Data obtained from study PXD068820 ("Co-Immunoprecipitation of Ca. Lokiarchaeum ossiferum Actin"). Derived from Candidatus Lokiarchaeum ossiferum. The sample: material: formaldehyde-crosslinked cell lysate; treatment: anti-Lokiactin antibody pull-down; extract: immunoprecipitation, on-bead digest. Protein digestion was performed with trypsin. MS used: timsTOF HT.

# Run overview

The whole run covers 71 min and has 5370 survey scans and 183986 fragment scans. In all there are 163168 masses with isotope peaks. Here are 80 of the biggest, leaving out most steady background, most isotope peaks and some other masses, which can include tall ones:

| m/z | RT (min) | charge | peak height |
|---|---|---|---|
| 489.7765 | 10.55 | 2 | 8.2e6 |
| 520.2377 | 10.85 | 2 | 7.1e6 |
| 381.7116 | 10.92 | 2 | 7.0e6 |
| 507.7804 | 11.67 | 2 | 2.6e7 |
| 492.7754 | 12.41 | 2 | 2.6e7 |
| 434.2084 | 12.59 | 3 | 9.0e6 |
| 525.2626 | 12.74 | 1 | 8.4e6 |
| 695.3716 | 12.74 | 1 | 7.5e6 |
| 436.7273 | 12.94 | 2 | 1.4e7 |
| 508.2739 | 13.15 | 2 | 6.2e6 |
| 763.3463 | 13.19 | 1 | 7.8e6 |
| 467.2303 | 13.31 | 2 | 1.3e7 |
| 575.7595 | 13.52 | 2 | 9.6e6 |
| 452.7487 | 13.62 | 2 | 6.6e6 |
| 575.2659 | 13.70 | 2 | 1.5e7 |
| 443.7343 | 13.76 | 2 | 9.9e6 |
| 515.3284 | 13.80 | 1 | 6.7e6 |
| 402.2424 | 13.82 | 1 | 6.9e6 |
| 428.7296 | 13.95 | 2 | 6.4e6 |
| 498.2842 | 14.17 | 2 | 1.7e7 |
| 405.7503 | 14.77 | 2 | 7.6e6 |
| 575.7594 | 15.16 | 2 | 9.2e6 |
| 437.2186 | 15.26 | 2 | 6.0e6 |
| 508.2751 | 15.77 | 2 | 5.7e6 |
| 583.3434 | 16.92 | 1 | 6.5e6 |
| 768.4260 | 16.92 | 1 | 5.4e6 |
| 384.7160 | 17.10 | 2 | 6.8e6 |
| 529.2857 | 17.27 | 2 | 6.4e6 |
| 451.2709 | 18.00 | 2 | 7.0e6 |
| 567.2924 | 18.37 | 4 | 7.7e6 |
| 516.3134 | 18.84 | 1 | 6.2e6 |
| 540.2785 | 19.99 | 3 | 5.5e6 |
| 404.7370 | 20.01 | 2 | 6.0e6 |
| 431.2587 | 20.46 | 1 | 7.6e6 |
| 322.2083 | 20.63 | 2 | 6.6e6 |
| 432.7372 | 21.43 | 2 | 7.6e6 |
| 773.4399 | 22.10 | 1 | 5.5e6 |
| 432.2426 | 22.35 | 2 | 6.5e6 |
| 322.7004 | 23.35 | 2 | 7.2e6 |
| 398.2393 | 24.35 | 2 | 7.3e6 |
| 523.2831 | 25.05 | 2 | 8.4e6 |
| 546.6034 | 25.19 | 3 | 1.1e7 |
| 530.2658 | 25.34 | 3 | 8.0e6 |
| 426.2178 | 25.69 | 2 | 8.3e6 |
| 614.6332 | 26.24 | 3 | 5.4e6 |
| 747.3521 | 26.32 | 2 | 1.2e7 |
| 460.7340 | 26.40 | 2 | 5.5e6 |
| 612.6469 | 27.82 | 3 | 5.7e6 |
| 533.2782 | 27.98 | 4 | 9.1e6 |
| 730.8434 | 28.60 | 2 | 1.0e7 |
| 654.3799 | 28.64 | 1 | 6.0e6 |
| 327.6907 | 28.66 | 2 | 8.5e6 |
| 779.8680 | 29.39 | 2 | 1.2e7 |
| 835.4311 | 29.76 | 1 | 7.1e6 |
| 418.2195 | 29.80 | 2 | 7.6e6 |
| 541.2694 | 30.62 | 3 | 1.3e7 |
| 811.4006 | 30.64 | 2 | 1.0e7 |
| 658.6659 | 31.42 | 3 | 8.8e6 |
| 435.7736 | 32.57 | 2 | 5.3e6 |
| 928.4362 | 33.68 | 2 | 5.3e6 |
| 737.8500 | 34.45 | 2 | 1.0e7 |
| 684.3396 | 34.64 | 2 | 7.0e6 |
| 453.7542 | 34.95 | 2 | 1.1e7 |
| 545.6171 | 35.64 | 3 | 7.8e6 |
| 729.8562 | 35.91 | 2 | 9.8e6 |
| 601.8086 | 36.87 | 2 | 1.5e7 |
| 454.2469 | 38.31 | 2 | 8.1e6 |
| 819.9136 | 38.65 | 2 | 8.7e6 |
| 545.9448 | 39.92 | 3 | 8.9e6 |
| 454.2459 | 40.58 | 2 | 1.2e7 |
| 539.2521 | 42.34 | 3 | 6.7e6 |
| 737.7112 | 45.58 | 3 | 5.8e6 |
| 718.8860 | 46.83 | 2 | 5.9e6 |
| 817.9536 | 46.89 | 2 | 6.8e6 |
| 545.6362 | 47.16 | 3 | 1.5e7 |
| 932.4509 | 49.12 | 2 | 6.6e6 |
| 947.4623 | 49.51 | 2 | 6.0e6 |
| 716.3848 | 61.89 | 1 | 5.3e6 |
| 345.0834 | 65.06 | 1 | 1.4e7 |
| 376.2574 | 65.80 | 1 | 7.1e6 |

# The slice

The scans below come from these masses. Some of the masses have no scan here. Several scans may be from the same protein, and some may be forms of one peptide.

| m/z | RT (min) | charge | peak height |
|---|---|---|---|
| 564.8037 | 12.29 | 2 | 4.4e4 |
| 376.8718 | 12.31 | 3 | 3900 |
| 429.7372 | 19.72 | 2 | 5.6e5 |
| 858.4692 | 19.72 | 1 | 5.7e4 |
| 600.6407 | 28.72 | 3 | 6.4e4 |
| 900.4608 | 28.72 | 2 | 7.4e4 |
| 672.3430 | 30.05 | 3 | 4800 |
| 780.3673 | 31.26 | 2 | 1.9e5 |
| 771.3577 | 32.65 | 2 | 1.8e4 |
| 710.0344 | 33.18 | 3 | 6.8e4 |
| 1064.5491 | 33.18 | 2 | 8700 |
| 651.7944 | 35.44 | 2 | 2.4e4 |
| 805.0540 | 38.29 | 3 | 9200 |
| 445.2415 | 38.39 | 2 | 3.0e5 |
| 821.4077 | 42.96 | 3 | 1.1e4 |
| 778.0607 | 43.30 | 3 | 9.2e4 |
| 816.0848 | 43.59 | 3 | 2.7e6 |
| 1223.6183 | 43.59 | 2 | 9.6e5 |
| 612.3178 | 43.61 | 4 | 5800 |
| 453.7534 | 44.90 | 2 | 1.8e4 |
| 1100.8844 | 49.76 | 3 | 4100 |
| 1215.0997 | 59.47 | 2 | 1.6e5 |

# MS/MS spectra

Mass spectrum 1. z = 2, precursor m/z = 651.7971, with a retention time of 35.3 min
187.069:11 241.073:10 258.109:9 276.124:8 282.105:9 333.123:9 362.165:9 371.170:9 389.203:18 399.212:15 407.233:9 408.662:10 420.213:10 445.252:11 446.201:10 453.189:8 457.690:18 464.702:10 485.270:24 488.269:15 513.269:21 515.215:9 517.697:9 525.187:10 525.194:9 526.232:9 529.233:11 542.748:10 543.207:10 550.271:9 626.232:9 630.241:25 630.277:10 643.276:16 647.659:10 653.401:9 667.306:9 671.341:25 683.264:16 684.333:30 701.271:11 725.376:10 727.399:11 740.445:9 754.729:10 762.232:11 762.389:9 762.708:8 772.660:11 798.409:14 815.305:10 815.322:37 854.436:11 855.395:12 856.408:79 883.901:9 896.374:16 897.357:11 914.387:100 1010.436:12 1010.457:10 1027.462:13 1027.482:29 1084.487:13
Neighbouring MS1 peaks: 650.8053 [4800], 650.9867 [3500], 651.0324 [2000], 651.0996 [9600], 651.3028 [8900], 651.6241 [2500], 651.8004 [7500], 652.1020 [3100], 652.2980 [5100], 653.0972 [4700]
Possible identities:
- DDPSQSANVLGEA (prob. 99%)
From: Immunoglobulin G-binding protein A (spa, P38507, Staphylococcus aureus), a common contaminant
Peak annotations: 258.109 (y3-H2O), 276.124 (y3), 389.203 (y4), 488.269 (y5), 525.194 (b5-H2O), 543.207 (b5), 630.241 (b6), 643.276 (parent-NH3²⁺), 683.264 (b7-H2O), 701.271 (b7), 815.322 (b8), 896.374 (b9-H2O), 897.357 (b9-NH3), 914.387 (b9), 1010.436 (b10-NH3), 1027.462 (b10), 1084.487 (b11)

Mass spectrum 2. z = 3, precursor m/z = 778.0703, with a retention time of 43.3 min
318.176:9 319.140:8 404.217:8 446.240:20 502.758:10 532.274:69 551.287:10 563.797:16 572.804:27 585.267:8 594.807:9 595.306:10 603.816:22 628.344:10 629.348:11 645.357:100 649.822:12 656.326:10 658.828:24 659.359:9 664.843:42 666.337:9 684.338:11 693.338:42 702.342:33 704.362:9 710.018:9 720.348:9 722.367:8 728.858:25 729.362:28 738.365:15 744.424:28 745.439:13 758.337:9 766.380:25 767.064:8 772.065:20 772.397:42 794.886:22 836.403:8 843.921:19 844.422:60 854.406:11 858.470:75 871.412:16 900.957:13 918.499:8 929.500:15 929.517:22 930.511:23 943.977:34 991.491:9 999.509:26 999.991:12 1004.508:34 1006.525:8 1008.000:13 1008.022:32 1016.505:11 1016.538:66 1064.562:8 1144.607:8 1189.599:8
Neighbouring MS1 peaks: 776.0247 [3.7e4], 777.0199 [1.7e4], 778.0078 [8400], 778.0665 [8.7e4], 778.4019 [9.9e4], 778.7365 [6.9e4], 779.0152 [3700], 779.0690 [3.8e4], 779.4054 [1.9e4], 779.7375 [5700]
Possible identities:
- GFIQSLKDDPSQSANVLGEAQK (prob. 99%)
From: Immunoglobulin G-binding protein A (spa, P38507, Staphylococcus aureus), a common contaminant
Peak annotations: 318.176 (b3), 446.240 (b4), 502.758 (b9²⁺), 532.274 (y5), 551.287 (b10²⁺), 563.797 (y11-H2O²⁺), 572.804 (y11²⁺), 585.267 (internal PSQSAN), 594.807 (b11²⁺), 595.306 (b11²⁺ 13C), 628.344 (b6-H2O), 645.357 (y6), 649.822 (b12-H2O²⁺), 656.326 (y13-NH3²⁺), 658.828 (b12²⁺), 664.843 (y13²⁺), 693.338 (b13-H2O²⁺), 702.342 (b13²⁺), 722.367 (y14²⁺), 728.858 (b14-H2O²⁺), 729.362 (b14-NH3²⁺), 744.424 (y7), 772.065 (parent-H2O³⁺), 772.397 (parent-NH3³⁺), 794.886 (b15²⁺), 843.921 (y16²⁺), 844.422 (b16²⁺), 858.470 (y8), 900.957 (b17²⁺), 929.500 (y9), 943.977 (y18²⁺), 999.509 (y10-NH3), 1004.508 (b9), 1008.000 (y19²⁺), 1016.538 (y10), 1064.562 (y20²⁺), 1144.607 (y11)

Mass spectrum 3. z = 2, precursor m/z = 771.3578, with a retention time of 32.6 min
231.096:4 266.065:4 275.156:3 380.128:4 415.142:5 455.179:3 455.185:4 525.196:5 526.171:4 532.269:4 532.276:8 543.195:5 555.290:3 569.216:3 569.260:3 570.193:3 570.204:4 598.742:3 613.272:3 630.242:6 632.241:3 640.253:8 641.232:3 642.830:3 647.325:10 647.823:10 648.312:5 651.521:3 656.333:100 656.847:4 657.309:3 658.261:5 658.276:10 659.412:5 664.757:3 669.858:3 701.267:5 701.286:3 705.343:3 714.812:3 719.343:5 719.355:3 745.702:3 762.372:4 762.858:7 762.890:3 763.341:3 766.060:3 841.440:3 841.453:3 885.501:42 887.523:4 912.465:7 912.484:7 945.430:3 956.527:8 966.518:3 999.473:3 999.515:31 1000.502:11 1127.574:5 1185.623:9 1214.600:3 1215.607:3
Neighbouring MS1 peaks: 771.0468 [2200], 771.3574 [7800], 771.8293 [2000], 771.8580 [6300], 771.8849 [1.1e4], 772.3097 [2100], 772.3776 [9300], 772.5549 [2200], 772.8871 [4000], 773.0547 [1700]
Against scan 1, this peptide measures about 239.12 Da heavier. The peaks in common include scan 1's b5, b6 and b7.
Possible identities:
- DDPSQSAN[-17.0265]VLGEAQK (prob. 70%)
- none of these (prob. 30%)
From: Immunoglobulin G-binding protein A (spa, P38507, Staphylococcus aureus), a common contaminant, if the peptide is right
Peak annotations: 415.142 (b4), 525.196 (b5-H2O), 526.171 (b5-NH3), 532.276 (y5), 543.195 (b5), 555.290 (y11-H2O²⁺), 630.242 (b6), 647.325 (y13-H2O²⁺), 647.823 (y13-NH3²⁺), 656.333 (y13²⁺), 701.267 (b7), 705.343 (y14-NH3²⁺), 762.858 (parent-NH3²⁺), 841.440 (y8), 912.484 (y9), 999.515 (y10), 1127.574 (y11), 1214.600 (y12), 1215.607 (y12 13C)

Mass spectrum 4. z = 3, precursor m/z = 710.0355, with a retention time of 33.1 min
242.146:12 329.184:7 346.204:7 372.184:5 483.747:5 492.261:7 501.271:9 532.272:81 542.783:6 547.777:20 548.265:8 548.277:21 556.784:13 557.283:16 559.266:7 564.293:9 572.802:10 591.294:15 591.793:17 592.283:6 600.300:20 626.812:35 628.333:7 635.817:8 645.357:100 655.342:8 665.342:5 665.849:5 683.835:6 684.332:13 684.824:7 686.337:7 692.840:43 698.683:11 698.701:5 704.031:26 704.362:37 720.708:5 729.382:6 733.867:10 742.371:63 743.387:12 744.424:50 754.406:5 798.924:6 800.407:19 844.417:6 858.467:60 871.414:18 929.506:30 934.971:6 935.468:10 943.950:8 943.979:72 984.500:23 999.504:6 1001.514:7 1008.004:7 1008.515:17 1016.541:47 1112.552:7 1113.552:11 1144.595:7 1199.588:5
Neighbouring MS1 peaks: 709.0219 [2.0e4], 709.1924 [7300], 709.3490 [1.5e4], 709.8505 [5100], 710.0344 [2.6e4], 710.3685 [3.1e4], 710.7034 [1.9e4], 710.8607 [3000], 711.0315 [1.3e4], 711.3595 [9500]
Against scan 2, this peptide measures about 204.10 Da lighter. Recurring here: scan 2's y7, y8, y9, y10, y11, y11²⁺, y18²⁺ and y19²⁺. Moved by the same mass, divided by the ion's charge: scan 2's b9 to 800.407 (b7 here), b12²⁺ to 556.784 (b10²⁺ here), b13²⁺ to 600.300 (b11²⁺ here), b15²⁺ to 692.840 (b13²⁺ here), b16²⁺ to 742.371 (b14²⁺ here).
Possible identities:
- IQSLKDDPSQSANVLGEAQK (prob. 99%)
From: Immunoglobulin G-binding protein A (spa, P38507, Staphylococcus aureus), a common contaminant
Peak annotations: 242.146 (b2), 329.184 (b3), 346.204 (y3), 483.747 (b9-H2O²⁺), 532.272 (y5), 547.777 (b10-H2O²⁺), 548.265 (b10-NH3²⁺), 548.277 (b10-H2O²⁺ 13C), 556.784 (b10²⁺), 557.283 (b10²⁺ 13C), 564.293 (y11-NH3²⁺), 572.802 (y11²⁺), 591.294 (b11-H2O²⁺), 591.793 (b11-NH3²⁺), 600.300 (b11²⁺), 626.812 (b12-H2O²⁺), 628.333 (y6-NH3), 635.817 (b12²⁺), 645.357 (y6), 683.835 (b13-H2O²⁺), 684.332 (b13-NH3²⁺), 692.840 (b13²⁺), 704.031 (parent-H2O³⁺), 704.362 (parent-NH3³⁺), 733.867 (b14-NH3²⁺), 742.371 (b14²⁺), 744.424 (y7), 798.924 (b15²⁺), 800.407 (b7), 858.467 (y8), 929.506 (y9), 934.971 (y18-H2O²⁺), 935.468 (y18-NH3²⁺), 943.979 (y18²⁺), 984.500 (b9), 999.504 (y10-NH3), 1008.004 (y19²⁺), 1016.541 (y10), 1112.552 (b10), 1144.595 (y11), 1199.588 (b11)

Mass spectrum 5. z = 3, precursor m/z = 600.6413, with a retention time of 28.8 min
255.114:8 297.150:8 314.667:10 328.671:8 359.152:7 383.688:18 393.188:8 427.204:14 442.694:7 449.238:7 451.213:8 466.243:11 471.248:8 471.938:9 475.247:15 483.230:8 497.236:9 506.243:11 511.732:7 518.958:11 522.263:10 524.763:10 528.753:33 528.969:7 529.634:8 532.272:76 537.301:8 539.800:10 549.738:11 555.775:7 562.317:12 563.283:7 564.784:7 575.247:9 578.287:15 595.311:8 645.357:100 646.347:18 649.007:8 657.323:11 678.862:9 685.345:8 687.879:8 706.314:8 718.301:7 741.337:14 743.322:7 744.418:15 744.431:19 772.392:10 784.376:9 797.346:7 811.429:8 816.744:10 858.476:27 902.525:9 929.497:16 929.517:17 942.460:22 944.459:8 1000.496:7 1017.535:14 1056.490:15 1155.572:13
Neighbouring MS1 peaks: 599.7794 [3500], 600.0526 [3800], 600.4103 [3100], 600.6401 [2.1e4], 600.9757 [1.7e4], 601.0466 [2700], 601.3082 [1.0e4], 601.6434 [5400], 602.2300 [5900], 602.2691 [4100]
Against scan 4, this peptide measures about 328.18 Da lighter. Shared peaks include scan 4's y5, y6, y7, y8 and y9. Shifted by that mass, divided by the ion's charge: scan 4's b10 to 784.376 (b7 here), b13²⁺ to 528.753 (b10²⁺ here), b14²⁺ to 578.287 (b11²⁺ here).
Possible identities:
- LKDDPSQSANVLGEAQK (prob. 99%)
From: Immunoglobulin G-binding protein A (spa, P38507, Staphylococcus aureus), a common contaminant
Peak annotations: 314.667 (y6-NH3²⁺), 328.671 (b6²⁺), 383.688 (b7-H2O²⁺), 427.204 (b8-H2O²⁺), 475.247 (y4), 528.753 (b10²⁺), 532.272 (y5), 578.287 (b11²⁺), 645.357 (y6), 744.431 (y7), 784.376 (b7), 858.476 (y8), 929.497 (y9), 942.460 (b9), 1056.490 (b10), 1155.572 (b11)

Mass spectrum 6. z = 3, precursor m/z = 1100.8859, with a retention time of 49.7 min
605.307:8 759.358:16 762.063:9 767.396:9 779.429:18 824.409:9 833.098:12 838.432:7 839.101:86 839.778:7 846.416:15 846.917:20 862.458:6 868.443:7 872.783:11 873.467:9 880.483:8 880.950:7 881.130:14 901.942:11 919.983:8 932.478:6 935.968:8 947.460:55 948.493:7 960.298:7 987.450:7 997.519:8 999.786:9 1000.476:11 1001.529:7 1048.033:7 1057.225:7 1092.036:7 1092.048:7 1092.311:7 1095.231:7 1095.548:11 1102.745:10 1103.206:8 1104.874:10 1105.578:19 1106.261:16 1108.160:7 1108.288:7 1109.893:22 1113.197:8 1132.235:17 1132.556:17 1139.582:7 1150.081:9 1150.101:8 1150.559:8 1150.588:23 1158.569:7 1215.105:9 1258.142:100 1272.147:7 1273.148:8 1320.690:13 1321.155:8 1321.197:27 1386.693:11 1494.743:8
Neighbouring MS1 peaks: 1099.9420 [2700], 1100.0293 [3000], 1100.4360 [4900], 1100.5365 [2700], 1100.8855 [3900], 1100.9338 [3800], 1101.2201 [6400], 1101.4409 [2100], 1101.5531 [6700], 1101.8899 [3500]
Possible identities: unknown

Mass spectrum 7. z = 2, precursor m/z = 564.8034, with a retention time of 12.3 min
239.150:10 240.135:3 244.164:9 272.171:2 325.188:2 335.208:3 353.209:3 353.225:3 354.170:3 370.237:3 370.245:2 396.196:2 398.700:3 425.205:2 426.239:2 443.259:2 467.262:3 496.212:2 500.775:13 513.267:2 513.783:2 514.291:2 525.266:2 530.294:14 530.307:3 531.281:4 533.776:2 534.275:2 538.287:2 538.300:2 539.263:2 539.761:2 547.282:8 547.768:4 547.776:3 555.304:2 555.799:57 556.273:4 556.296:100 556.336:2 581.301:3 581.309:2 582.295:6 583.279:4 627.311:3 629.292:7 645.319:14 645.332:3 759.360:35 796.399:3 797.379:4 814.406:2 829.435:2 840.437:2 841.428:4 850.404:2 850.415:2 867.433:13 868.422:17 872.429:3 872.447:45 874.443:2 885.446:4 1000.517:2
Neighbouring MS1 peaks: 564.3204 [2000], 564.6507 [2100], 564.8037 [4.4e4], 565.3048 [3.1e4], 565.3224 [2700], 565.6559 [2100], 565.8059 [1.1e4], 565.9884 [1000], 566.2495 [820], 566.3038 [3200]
Possible identities:
- QKLNDSQAPK (prob. 99%)
From: Immunoglobulin G-binding protein A (spa, P38507, Staphylococcus aureus), a common contaminant
Peak annotations: 239.150 (b2-H2O), 240.135 (b2-NH3), 244.164 (y2), 370.245 (b3), 398.700 (b7-H2O²⁺), 426.239 (y4-NH3), 443.259 (y4), 467.262 (b4-NH3), 500.775 (y9²⁺), 513.267 (y5-NH3), 530.294 (y5), 555.799 (parent-H2O²⁺), 556.296 (parent-NH3²⁺), 581.301 (b5-H2O), 582.295 (b5-NH3), 627.311 (y6-H2O), 645.319 (y6), 759.360 (y7), 796.399 (b7-H2O), 797.379 (b7-NH3), 814.406 (b7), 867.433 (b8-H2O), 868.422 (b8-NH3), 872.447 (y8), 885.446 (b8)

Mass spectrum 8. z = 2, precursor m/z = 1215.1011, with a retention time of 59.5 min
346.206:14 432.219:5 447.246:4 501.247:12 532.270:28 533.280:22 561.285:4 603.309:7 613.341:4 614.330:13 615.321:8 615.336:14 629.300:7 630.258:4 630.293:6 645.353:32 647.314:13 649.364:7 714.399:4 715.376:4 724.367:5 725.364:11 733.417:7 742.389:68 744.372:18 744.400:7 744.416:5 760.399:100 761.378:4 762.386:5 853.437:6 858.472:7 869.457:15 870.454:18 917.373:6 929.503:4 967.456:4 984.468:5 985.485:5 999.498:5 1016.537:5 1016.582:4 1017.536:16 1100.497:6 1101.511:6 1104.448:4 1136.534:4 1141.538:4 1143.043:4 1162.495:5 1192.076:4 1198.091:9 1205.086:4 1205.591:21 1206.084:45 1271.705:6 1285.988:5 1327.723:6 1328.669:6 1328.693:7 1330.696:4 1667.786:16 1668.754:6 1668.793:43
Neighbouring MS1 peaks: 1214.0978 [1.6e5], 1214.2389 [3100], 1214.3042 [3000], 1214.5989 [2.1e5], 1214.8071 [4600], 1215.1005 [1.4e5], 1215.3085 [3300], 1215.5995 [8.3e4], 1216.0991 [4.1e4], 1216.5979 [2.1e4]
Possible identities: unassigned

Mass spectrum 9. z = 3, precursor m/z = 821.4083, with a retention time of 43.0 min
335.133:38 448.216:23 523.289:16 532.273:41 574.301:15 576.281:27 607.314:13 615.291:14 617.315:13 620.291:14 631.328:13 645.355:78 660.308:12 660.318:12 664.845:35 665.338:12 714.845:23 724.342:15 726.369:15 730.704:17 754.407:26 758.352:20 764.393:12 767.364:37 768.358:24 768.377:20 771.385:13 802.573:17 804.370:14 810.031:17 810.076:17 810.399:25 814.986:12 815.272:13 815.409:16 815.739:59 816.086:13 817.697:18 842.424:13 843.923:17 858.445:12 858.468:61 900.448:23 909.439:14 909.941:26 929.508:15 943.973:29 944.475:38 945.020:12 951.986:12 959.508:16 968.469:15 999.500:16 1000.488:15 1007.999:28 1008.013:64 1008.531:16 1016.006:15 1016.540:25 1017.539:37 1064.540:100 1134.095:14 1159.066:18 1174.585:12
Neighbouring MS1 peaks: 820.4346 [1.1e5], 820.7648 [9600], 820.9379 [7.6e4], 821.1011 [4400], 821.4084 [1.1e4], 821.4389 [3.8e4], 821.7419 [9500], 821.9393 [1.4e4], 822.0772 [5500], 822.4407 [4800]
Possible identities: none found

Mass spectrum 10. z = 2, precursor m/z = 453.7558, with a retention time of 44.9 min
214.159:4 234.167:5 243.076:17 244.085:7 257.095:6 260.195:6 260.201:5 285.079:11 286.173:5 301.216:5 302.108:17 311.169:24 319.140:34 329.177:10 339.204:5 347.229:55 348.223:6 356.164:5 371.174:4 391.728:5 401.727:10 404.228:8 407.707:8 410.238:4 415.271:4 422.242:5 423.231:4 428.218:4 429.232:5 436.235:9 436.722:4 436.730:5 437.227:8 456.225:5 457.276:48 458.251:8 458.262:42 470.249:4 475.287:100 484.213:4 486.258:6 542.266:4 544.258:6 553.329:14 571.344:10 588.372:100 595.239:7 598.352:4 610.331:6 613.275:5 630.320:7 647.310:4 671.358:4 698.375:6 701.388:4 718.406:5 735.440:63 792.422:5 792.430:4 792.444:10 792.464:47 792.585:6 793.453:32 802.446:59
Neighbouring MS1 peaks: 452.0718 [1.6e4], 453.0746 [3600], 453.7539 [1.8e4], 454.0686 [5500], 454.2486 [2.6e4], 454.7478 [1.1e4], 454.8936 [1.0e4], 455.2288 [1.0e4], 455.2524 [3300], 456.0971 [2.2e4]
Possible identities:
- NGFIQSLK (prob. 99%)
From: Immunoglobulin G-binding protein A (spa, P38507, Staphylococcus aureus), a common contaminant
Peak annotations: 260.195 (y2), 286.173 (y5-NH3²⁺), 319.140 (b3), 347.229 (y3), 457.276 (y4-H2O), 458.262 (y4-NH3), 475.287 (y4), 542.266 (b5-H2O), 571.344 (y5-NH3), 588.372 (y5), 647.310 (b6), 718.406 (y6-NH3), 735.440 (y6), 792.464 (y7)

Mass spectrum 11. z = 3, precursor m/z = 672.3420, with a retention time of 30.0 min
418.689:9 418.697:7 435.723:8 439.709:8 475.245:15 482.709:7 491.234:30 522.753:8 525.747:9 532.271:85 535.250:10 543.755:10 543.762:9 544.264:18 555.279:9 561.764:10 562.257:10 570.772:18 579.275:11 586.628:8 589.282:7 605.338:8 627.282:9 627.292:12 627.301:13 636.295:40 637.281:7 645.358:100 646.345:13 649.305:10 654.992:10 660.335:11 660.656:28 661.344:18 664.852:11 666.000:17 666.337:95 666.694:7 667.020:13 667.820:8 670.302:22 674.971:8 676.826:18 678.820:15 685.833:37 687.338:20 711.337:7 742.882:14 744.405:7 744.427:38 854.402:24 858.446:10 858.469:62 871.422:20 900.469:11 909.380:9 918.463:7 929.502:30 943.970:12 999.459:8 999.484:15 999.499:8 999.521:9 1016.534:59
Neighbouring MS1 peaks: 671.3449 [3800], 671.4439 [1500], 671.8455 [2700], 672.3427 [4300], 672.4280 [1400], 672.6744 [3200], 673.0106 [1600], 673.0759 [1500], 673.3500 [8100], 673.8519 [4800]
Against scan 4, the neutral mass is about 113.08 Da lighter. Recurring here: that scan's y5, y6, y7, y8, y9, y10 and y18²⁺. Moved by the same mass, divided by the ion's charge: scan 4's b7 to 687.338 (b6 here), b9 to 871.422 (b8 here), b10 to 999.484 (b9 here), b11²⁺ to 543.755 (b10²⁺ here), b12²⁺ to 579.275 (b11²⁺ here).
Possible identities:
- QSLKDDPSQSANVLGEAQK (prob. 99%)
From: Immunoglobulin G-binding protein A (spa, P38507, Staphylococcus aureus), a common contaminant
Peak annotations: 475.245 (y4), 491.234 (b9-H2O²⁺), 532.271 (y5), 535.250 (b10-NH3²⁺), 543.755 (b10²⁺), 555.279 (b5-NH3), 570.772 (b11-NH3²⁺), 579.275 (b11²⁺), 627.292 (b12-H2O²⁺), 636.295 (b12²⁺), 645.358 (y6), 664.852 (y13²⁺), 666.337 (parent-H2O³⁺), 670.302 (b6-NH3), 676.826 (b13-H2O²⁺), 685.833 (b13²⁺), 687.338 (b6), 744.427 (y7), 854.402 (b8-NH3), 858.469 (y8), 871.422 (b8), 900.469 (y17²⁺), 929.502 (y9), 943.970 (y18²⁺), 999.484 (b9), 999.521 (y10-NH3), 1016.534 (y10)

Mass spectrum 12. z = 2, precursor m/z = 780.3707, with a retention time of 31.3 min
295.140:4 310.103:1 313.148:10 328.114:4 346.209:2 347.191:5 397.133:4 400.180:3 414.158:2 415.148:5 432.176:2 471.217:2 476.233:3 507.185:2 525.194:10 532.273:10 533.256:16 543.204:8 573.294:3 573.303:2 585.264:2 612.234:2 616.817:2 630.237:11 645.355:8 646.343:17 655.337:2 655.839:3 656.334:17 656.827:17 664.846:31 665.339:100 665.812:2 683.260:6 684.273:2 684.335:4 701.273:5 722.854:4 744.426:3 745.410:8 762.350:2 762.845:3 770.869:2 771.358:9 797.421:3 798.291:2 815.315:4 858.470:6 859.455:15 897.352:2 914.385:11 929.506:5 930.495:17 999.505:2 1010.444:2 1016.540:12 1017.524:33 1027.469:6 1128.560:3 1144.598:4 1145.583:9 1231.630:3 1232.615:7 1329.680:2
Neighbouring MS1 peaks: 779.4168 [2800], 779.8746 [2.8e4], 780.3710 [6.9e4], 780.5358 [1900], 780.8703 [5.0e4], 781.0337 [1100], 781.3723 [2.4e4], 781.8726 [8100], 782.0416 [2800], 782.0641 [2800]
Compared with scan 1, the neutral mass is about 257.15 Da heavier. The peaks in common include that scan's b5, b6, b7, b8, b9 and b10. Moved by the same mass: scan 1's y4 to 646.343 (y6 here), y5 to 745.410 (y7 here).
Possible identities:
- DDPSQSANVLGEAQ[+0.9840]K (prob. 95%)
From: Immunoglobulin G-binding protein A (spa, P38507, Staphylococcus aureus), a common contaminant
Peak annotations: 310.103 (b3-H2O), 328.114 (b3), 347.191 (y3), 397.133 (b4-H2O), 415.148 (b4), 471.217 (internal PSQSA), 476.233 (y4), 525.194 (b5-H2O), 533.256 (y5), 543.204 (b5), 573.294 (y11²⁺), 585.264 (internal PSQSAN), 612.234 (b6-H2O), 616.817 (y12²⁺), 630.237 (b6), 646.343 (y6), 656.334 (y13-H2O²⁺), 656.827 (y13-NH3²⁺), 665.339 (y13²⁺), 683.260 (b7-H2O), 701.273 (b7), 722.854 (y14²⁺), 745.410 (y7), 771.358 (parent-H2O²⁺), 798.291 (b8-NH3), 815.315 (b8), 859.455 (y8), 897.352 (b9-NH3), 914.385 (b9), 930.495 (y9), 999.505 (y10-H2O), 1010.444 (b10-NH3), 1017.524 (y10), 1027.469 (b10), 1128.560 (y11-NH3), 1145.583 (y11), 1232.615 (y12), 1329.680 (y13)

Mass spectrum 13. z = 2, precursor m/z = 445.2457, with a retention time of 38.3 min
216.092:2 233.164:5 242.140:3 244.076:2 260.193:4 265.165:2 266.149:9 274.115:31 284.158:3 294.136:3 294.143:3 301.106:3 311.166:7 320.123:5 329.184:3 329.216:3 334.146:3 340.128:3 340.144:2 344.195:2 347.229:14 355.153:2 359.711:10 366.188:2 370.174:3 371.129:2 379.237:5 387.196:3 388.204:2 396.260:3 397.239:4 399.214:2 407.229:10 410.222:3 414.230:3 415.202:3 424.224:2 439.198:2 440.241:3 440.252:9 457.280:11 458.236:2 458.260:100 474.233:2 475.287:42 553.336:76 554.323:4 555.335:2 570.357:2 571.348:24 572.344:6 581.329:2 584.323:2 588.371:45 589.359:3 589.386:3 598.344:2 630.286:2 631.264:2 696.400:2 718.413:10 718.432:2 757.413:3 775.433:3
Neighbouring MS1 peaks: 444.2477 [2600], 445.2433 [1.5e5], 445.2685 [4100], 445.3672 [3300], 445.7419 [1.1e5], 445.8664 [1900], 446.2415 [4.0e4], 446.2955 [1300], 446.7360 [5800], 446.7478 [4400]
Possible identities: unidentified

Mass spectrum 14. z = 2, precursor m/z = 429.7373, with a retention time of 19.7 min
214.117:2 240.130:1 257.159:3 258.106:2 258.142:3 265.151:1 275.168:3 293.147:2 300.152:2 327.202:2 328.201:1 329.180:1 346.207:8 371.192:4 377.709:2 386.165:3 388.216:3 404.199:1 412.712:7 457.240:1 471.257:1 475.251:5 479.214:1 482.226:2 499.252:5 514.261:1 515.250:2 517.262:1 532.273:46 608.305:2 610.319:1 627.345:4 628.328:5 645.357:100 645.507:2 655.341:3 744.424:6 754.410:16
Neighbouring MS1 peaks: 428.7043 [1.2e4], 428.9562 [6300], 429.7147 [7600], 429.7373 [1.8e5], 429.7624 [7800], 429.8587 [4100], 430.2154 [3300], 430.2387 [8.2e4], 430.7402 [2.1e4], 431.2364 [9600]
Compared with scan 5, the neutral mass is about 941.44 Da lighter. Shared peaks include that scan's y4, y5, y6 and y7.
Possible identities:
- NVLGEAQK (prob. 99%)
From: Immunoglobulin G-binding protein A (spa, P38507, Staphylococcus aureus), a common contaminant
Peak annotations: 214.117 (b2), 257.159 (y2-H2O), 258.106 (internal GEA), 258.142 (y2-NH3), 275.168 (y2), 327.202 (b3), 329.180 (y3-NH3), 346.207 (y3), 371.192 (internal LGEA), 386.165 (internal GEAQ), 457.240 (y4-H2O), 475.251 (y4), 514.261 (y5-H2O), 515.250 (y5-NH3), 532.273 (y5), 627.345 (y6-H2O), 628.328 (y6-NH3), 645.357 (y6), 744.424 (y7)

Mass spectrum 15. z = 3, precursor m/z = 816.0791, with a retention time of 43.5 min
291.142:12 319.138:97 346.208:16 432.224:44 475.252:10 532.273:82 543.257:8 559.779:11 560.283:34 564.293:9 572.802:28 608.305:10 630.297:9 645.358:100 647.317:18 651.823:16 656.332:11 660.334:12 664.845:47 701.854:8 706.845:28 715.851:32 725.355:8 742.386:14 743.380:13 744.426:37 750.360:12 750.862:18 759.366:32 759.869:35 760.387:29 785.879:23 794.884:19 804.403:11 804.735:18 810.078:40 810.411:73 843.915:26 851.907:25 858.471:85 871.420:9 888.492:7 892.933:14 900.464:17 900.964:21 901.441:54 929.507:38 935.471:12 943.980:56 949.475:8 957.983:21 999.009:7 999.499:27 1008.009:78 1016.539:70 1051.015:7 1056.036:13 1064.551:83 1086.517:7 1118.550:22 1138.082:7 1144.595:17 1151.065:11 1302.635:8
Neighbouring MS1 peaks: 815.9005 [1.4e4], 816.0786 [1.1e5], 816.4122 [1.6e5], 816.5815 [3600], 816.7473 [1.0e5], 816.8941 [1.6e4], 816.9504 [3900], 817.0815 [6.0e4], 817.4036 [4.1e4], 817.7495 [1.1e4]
Against scan 2, this peptide measures about 114.03 Da heavier. The peaks in common include that scan's y10, y11, y11²⁺, y13²⁺, y16²⁺, y18²⁺, y19²⁺ and y20²⁺. Moved by the same mass, divided by the ion's charge: scan 2's b9 to 1118.550 (b10 here), b9²⁺ to 559.779 (b10²⁺ here), b10²⁺ to 608.305 (b11²⁺ here), b11²⁺ to 651.823 (b12²⁺ here), b12²⁺ to 715.851 (b13²⁺ here).
Possible identities:
- NGFIQSLKDDPSQSANVLGEAQK (prob. 99%)
From: Immunoglobulin G-binding protein A (spa, P38507, Staphylococcus aureus), a common contaminant
Peak annotations: 319.138 (b3), 346.208 (y3), 432.224 (b4), 475.252 (y4), 532.273 (y5), 543.257 (b5-NH3), 559.779 (b10²⁺), 560.283 (b5), 564.293 (y11-NH3²⁺), 572.802 (y11²⁺), 608.305 (b11²⁺), 645.358 (y6), 647.317 (b6), 651.823 (b12²⁺), 656.332 (y13-NH3²⁺), 664.845 (y13²⁺), 706.845 (b13-H2O²⁺), 715.851 (b13²⁺), 742.386 (b7-H2O), 743.380 (b7-NH3), 744.426 (y7), 750.360 (b14-H2O²⁺), 750.862 (b14-H2O²⁺ 13C), 759.366 (b14²⁺), 759.869 (b14²⁺ 13C), 785.879 (b15-H2O²⁺), 794.884 (b15²⁺), 810.078 (parent-H2O³⁺), 810.411 (parent-NH3³⁺), 843.915 (y16²⁺), 851.907 (b16²⁺), 858.471 (y8), 888.492 (b8), 892.933 (b17-NH3²⁺), 900.464 (y17²⁺), 900.964 (y17²⁺ 13C), 901.441 (b17²⁺), 929.507 (y9), 935.471 (y18-NH3²⁺), 943.980 (y18²⁺), 949.475 (b18-NH3²⁺), 957.983 (b18²⁺), 999.009 (y19-H2O²⁺), 1008.009 (y19²⁺), 1016.539 (y10), 1051.015 (b20²⁺), 1056.036 (y20-NH3²⁺), 1064.551 (y20²⁺), 1118.550 (b10), 1138.082 (y21²⁺), 1144.595 (y11), 1302.635 (b12)

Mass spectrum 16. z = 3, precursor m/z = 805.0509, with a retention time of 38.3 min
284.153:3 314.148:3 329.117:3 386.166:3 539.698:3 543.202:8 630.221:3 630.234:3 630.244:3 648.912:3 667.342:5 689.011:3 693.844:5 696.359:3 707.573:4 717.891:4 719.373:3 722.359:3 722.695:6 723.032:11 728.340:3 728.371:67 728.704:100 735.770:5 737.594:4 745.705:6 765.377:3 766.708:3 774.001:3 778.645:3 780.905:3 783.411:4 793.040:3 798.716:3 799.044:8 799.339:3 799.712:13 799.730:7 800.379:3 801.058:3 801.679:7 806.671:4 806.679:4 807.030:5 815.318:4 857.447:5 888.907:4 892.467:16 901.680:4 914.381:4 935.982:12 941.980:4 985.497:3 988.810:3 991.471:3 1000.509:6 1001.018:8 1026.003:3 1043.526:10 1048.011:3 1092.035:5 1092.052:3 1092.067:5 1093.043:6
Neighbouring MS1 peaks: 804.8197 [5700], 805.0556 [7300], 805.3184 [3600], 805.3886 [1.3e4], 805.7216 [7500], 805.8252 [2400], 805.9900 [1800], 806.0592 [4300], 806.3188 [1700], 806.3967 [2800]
Possible identities:
- DDPSQSANVLGEAQKLN[+0.9840]DSQAPK (prob. 35%)
- DDPSQSANVLGEAQKLNDSQ[+0.9840]APK (prob. 15%)
- DDPSQSANVLGEAQ[+0.9840]KLNDSQAPK (prob. 15%)
- none of these (prob. 35%)
From: Immunoglobulin G-binding protein A (spa, P38507, Staphylococcus aureus), a common contaminant, if the peptide is right
Peak annotations for the first candidate: 543.202 (b5), 630.234 (b6), 693.844 (y13²⁺), 728.371 (y21³⁺), 728.704 (y21³⁺ 13C), 766.708 (y22³⁺), 799.044 (parent-H2O³⁺), 815.318 (b8), 892.467 (y17²⁺), 914.381 (b9), 935.982 (y18²⁺), 1043.526 (y20²⁺), 1092.052 (y21²⁺)

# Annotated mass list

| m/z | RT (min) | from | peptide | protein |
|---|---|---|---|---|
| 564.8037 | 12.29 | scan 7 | QKLNDSQAPK | spa of Staphylococcus aureus, a contaminant |
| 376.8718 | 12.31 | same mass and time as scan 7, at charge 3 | QKLNDSQAPK | spa of Staphylococcus aureus, a contaminant |
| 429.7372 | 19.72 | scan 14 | NVLGEAQK | spa of Staphylococcus aureus, a contaminant |
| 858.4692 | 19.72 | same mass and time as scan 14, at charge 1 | NVLGEAQK | spa of Staphylococcus aureus, a contaminant |
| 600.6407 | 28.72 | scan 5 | LKDDPSQSANVLGEAQK | spa of Staphylococcus aureus, a contaminant |
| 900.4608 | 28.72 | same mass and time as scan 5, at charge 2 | LKDDPSQSANVLGEAQK | spa of Staphylococcus aureus, a contaminant |
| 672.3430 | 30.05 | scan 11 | QSLKDDPSQSANVLGEAQK | spa of Staphylococcus aureus, a contaminant |
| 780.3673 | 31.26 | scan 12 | DDPSQSANVLGEAQ[+0.9840]K | spa of Staphylococcus aureus, a contaminant |
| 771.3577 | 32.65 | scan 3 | DDPSQSAN[-17.0265]VLGEAQK (uncertain) | spa of Staphylococcus aureus, a contaminant, if the peptide is right |
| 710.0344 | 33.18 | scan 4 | IQSLKDDPSQSANVLGEAQK | spa of Staphylococcus aureus, a contaminant |
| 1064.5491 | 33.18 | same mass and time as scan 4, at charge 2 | IQSLKDDPSQSANVLGEAQK | spa of Staphylococcus aureus, a contaminant |
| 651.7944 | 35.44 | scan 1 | DDPSQSANVLGEA | spa of Staphylococcus aureus, a contaminant |
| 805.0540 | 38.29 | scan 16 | DDPSQSANVLGEAQKLN[+0.9840]DSQAPK (only a guess) | spa of Staphylococcus aureus, a contaminant, if the peptide is right |
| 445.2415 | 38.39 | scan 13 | not assigned | - |
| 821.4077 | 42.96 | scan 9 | not assigned | - |
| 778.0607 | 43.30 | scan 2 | GFIQSLKDDPSQSANVLGEAQK | spa of Staphylococcus aureus, a contaminant |
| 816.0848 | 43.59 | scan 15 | NGFIQSLKDDPSQSANVLGEAQK | spa of Staphylococcus aureus, a contaminant |
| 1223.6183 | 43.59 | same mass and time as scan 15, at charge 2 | NGFIQSLKDDPSQSANVLGEAQK | spa of Staphylococcus aureus, a contaminant |
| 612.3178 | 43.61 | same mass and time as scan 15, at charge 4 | NGFIQSLKDDPSQSANVLGEAQK | spa of Staphylococcus aureus, a contaminant |
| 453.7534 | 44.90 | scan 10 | NGFIQSLK | spa of Staphylococcus aureus, a contaminant |
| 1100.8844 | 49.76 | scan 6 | not assigned | - |
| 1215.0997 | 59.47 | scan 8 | not assigned | - |

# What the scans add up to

- Scans 1, 2, 4, 5, 7, 10, 11, 12, 14 and 15: 10 peptides of Immunoglobulin G-binding protein A (spa, P38507, Staphylococcus aureus), a common contaminant. These scans cover residues 62-92 of its 508 residues. Scans 3 and 16 may belong here too.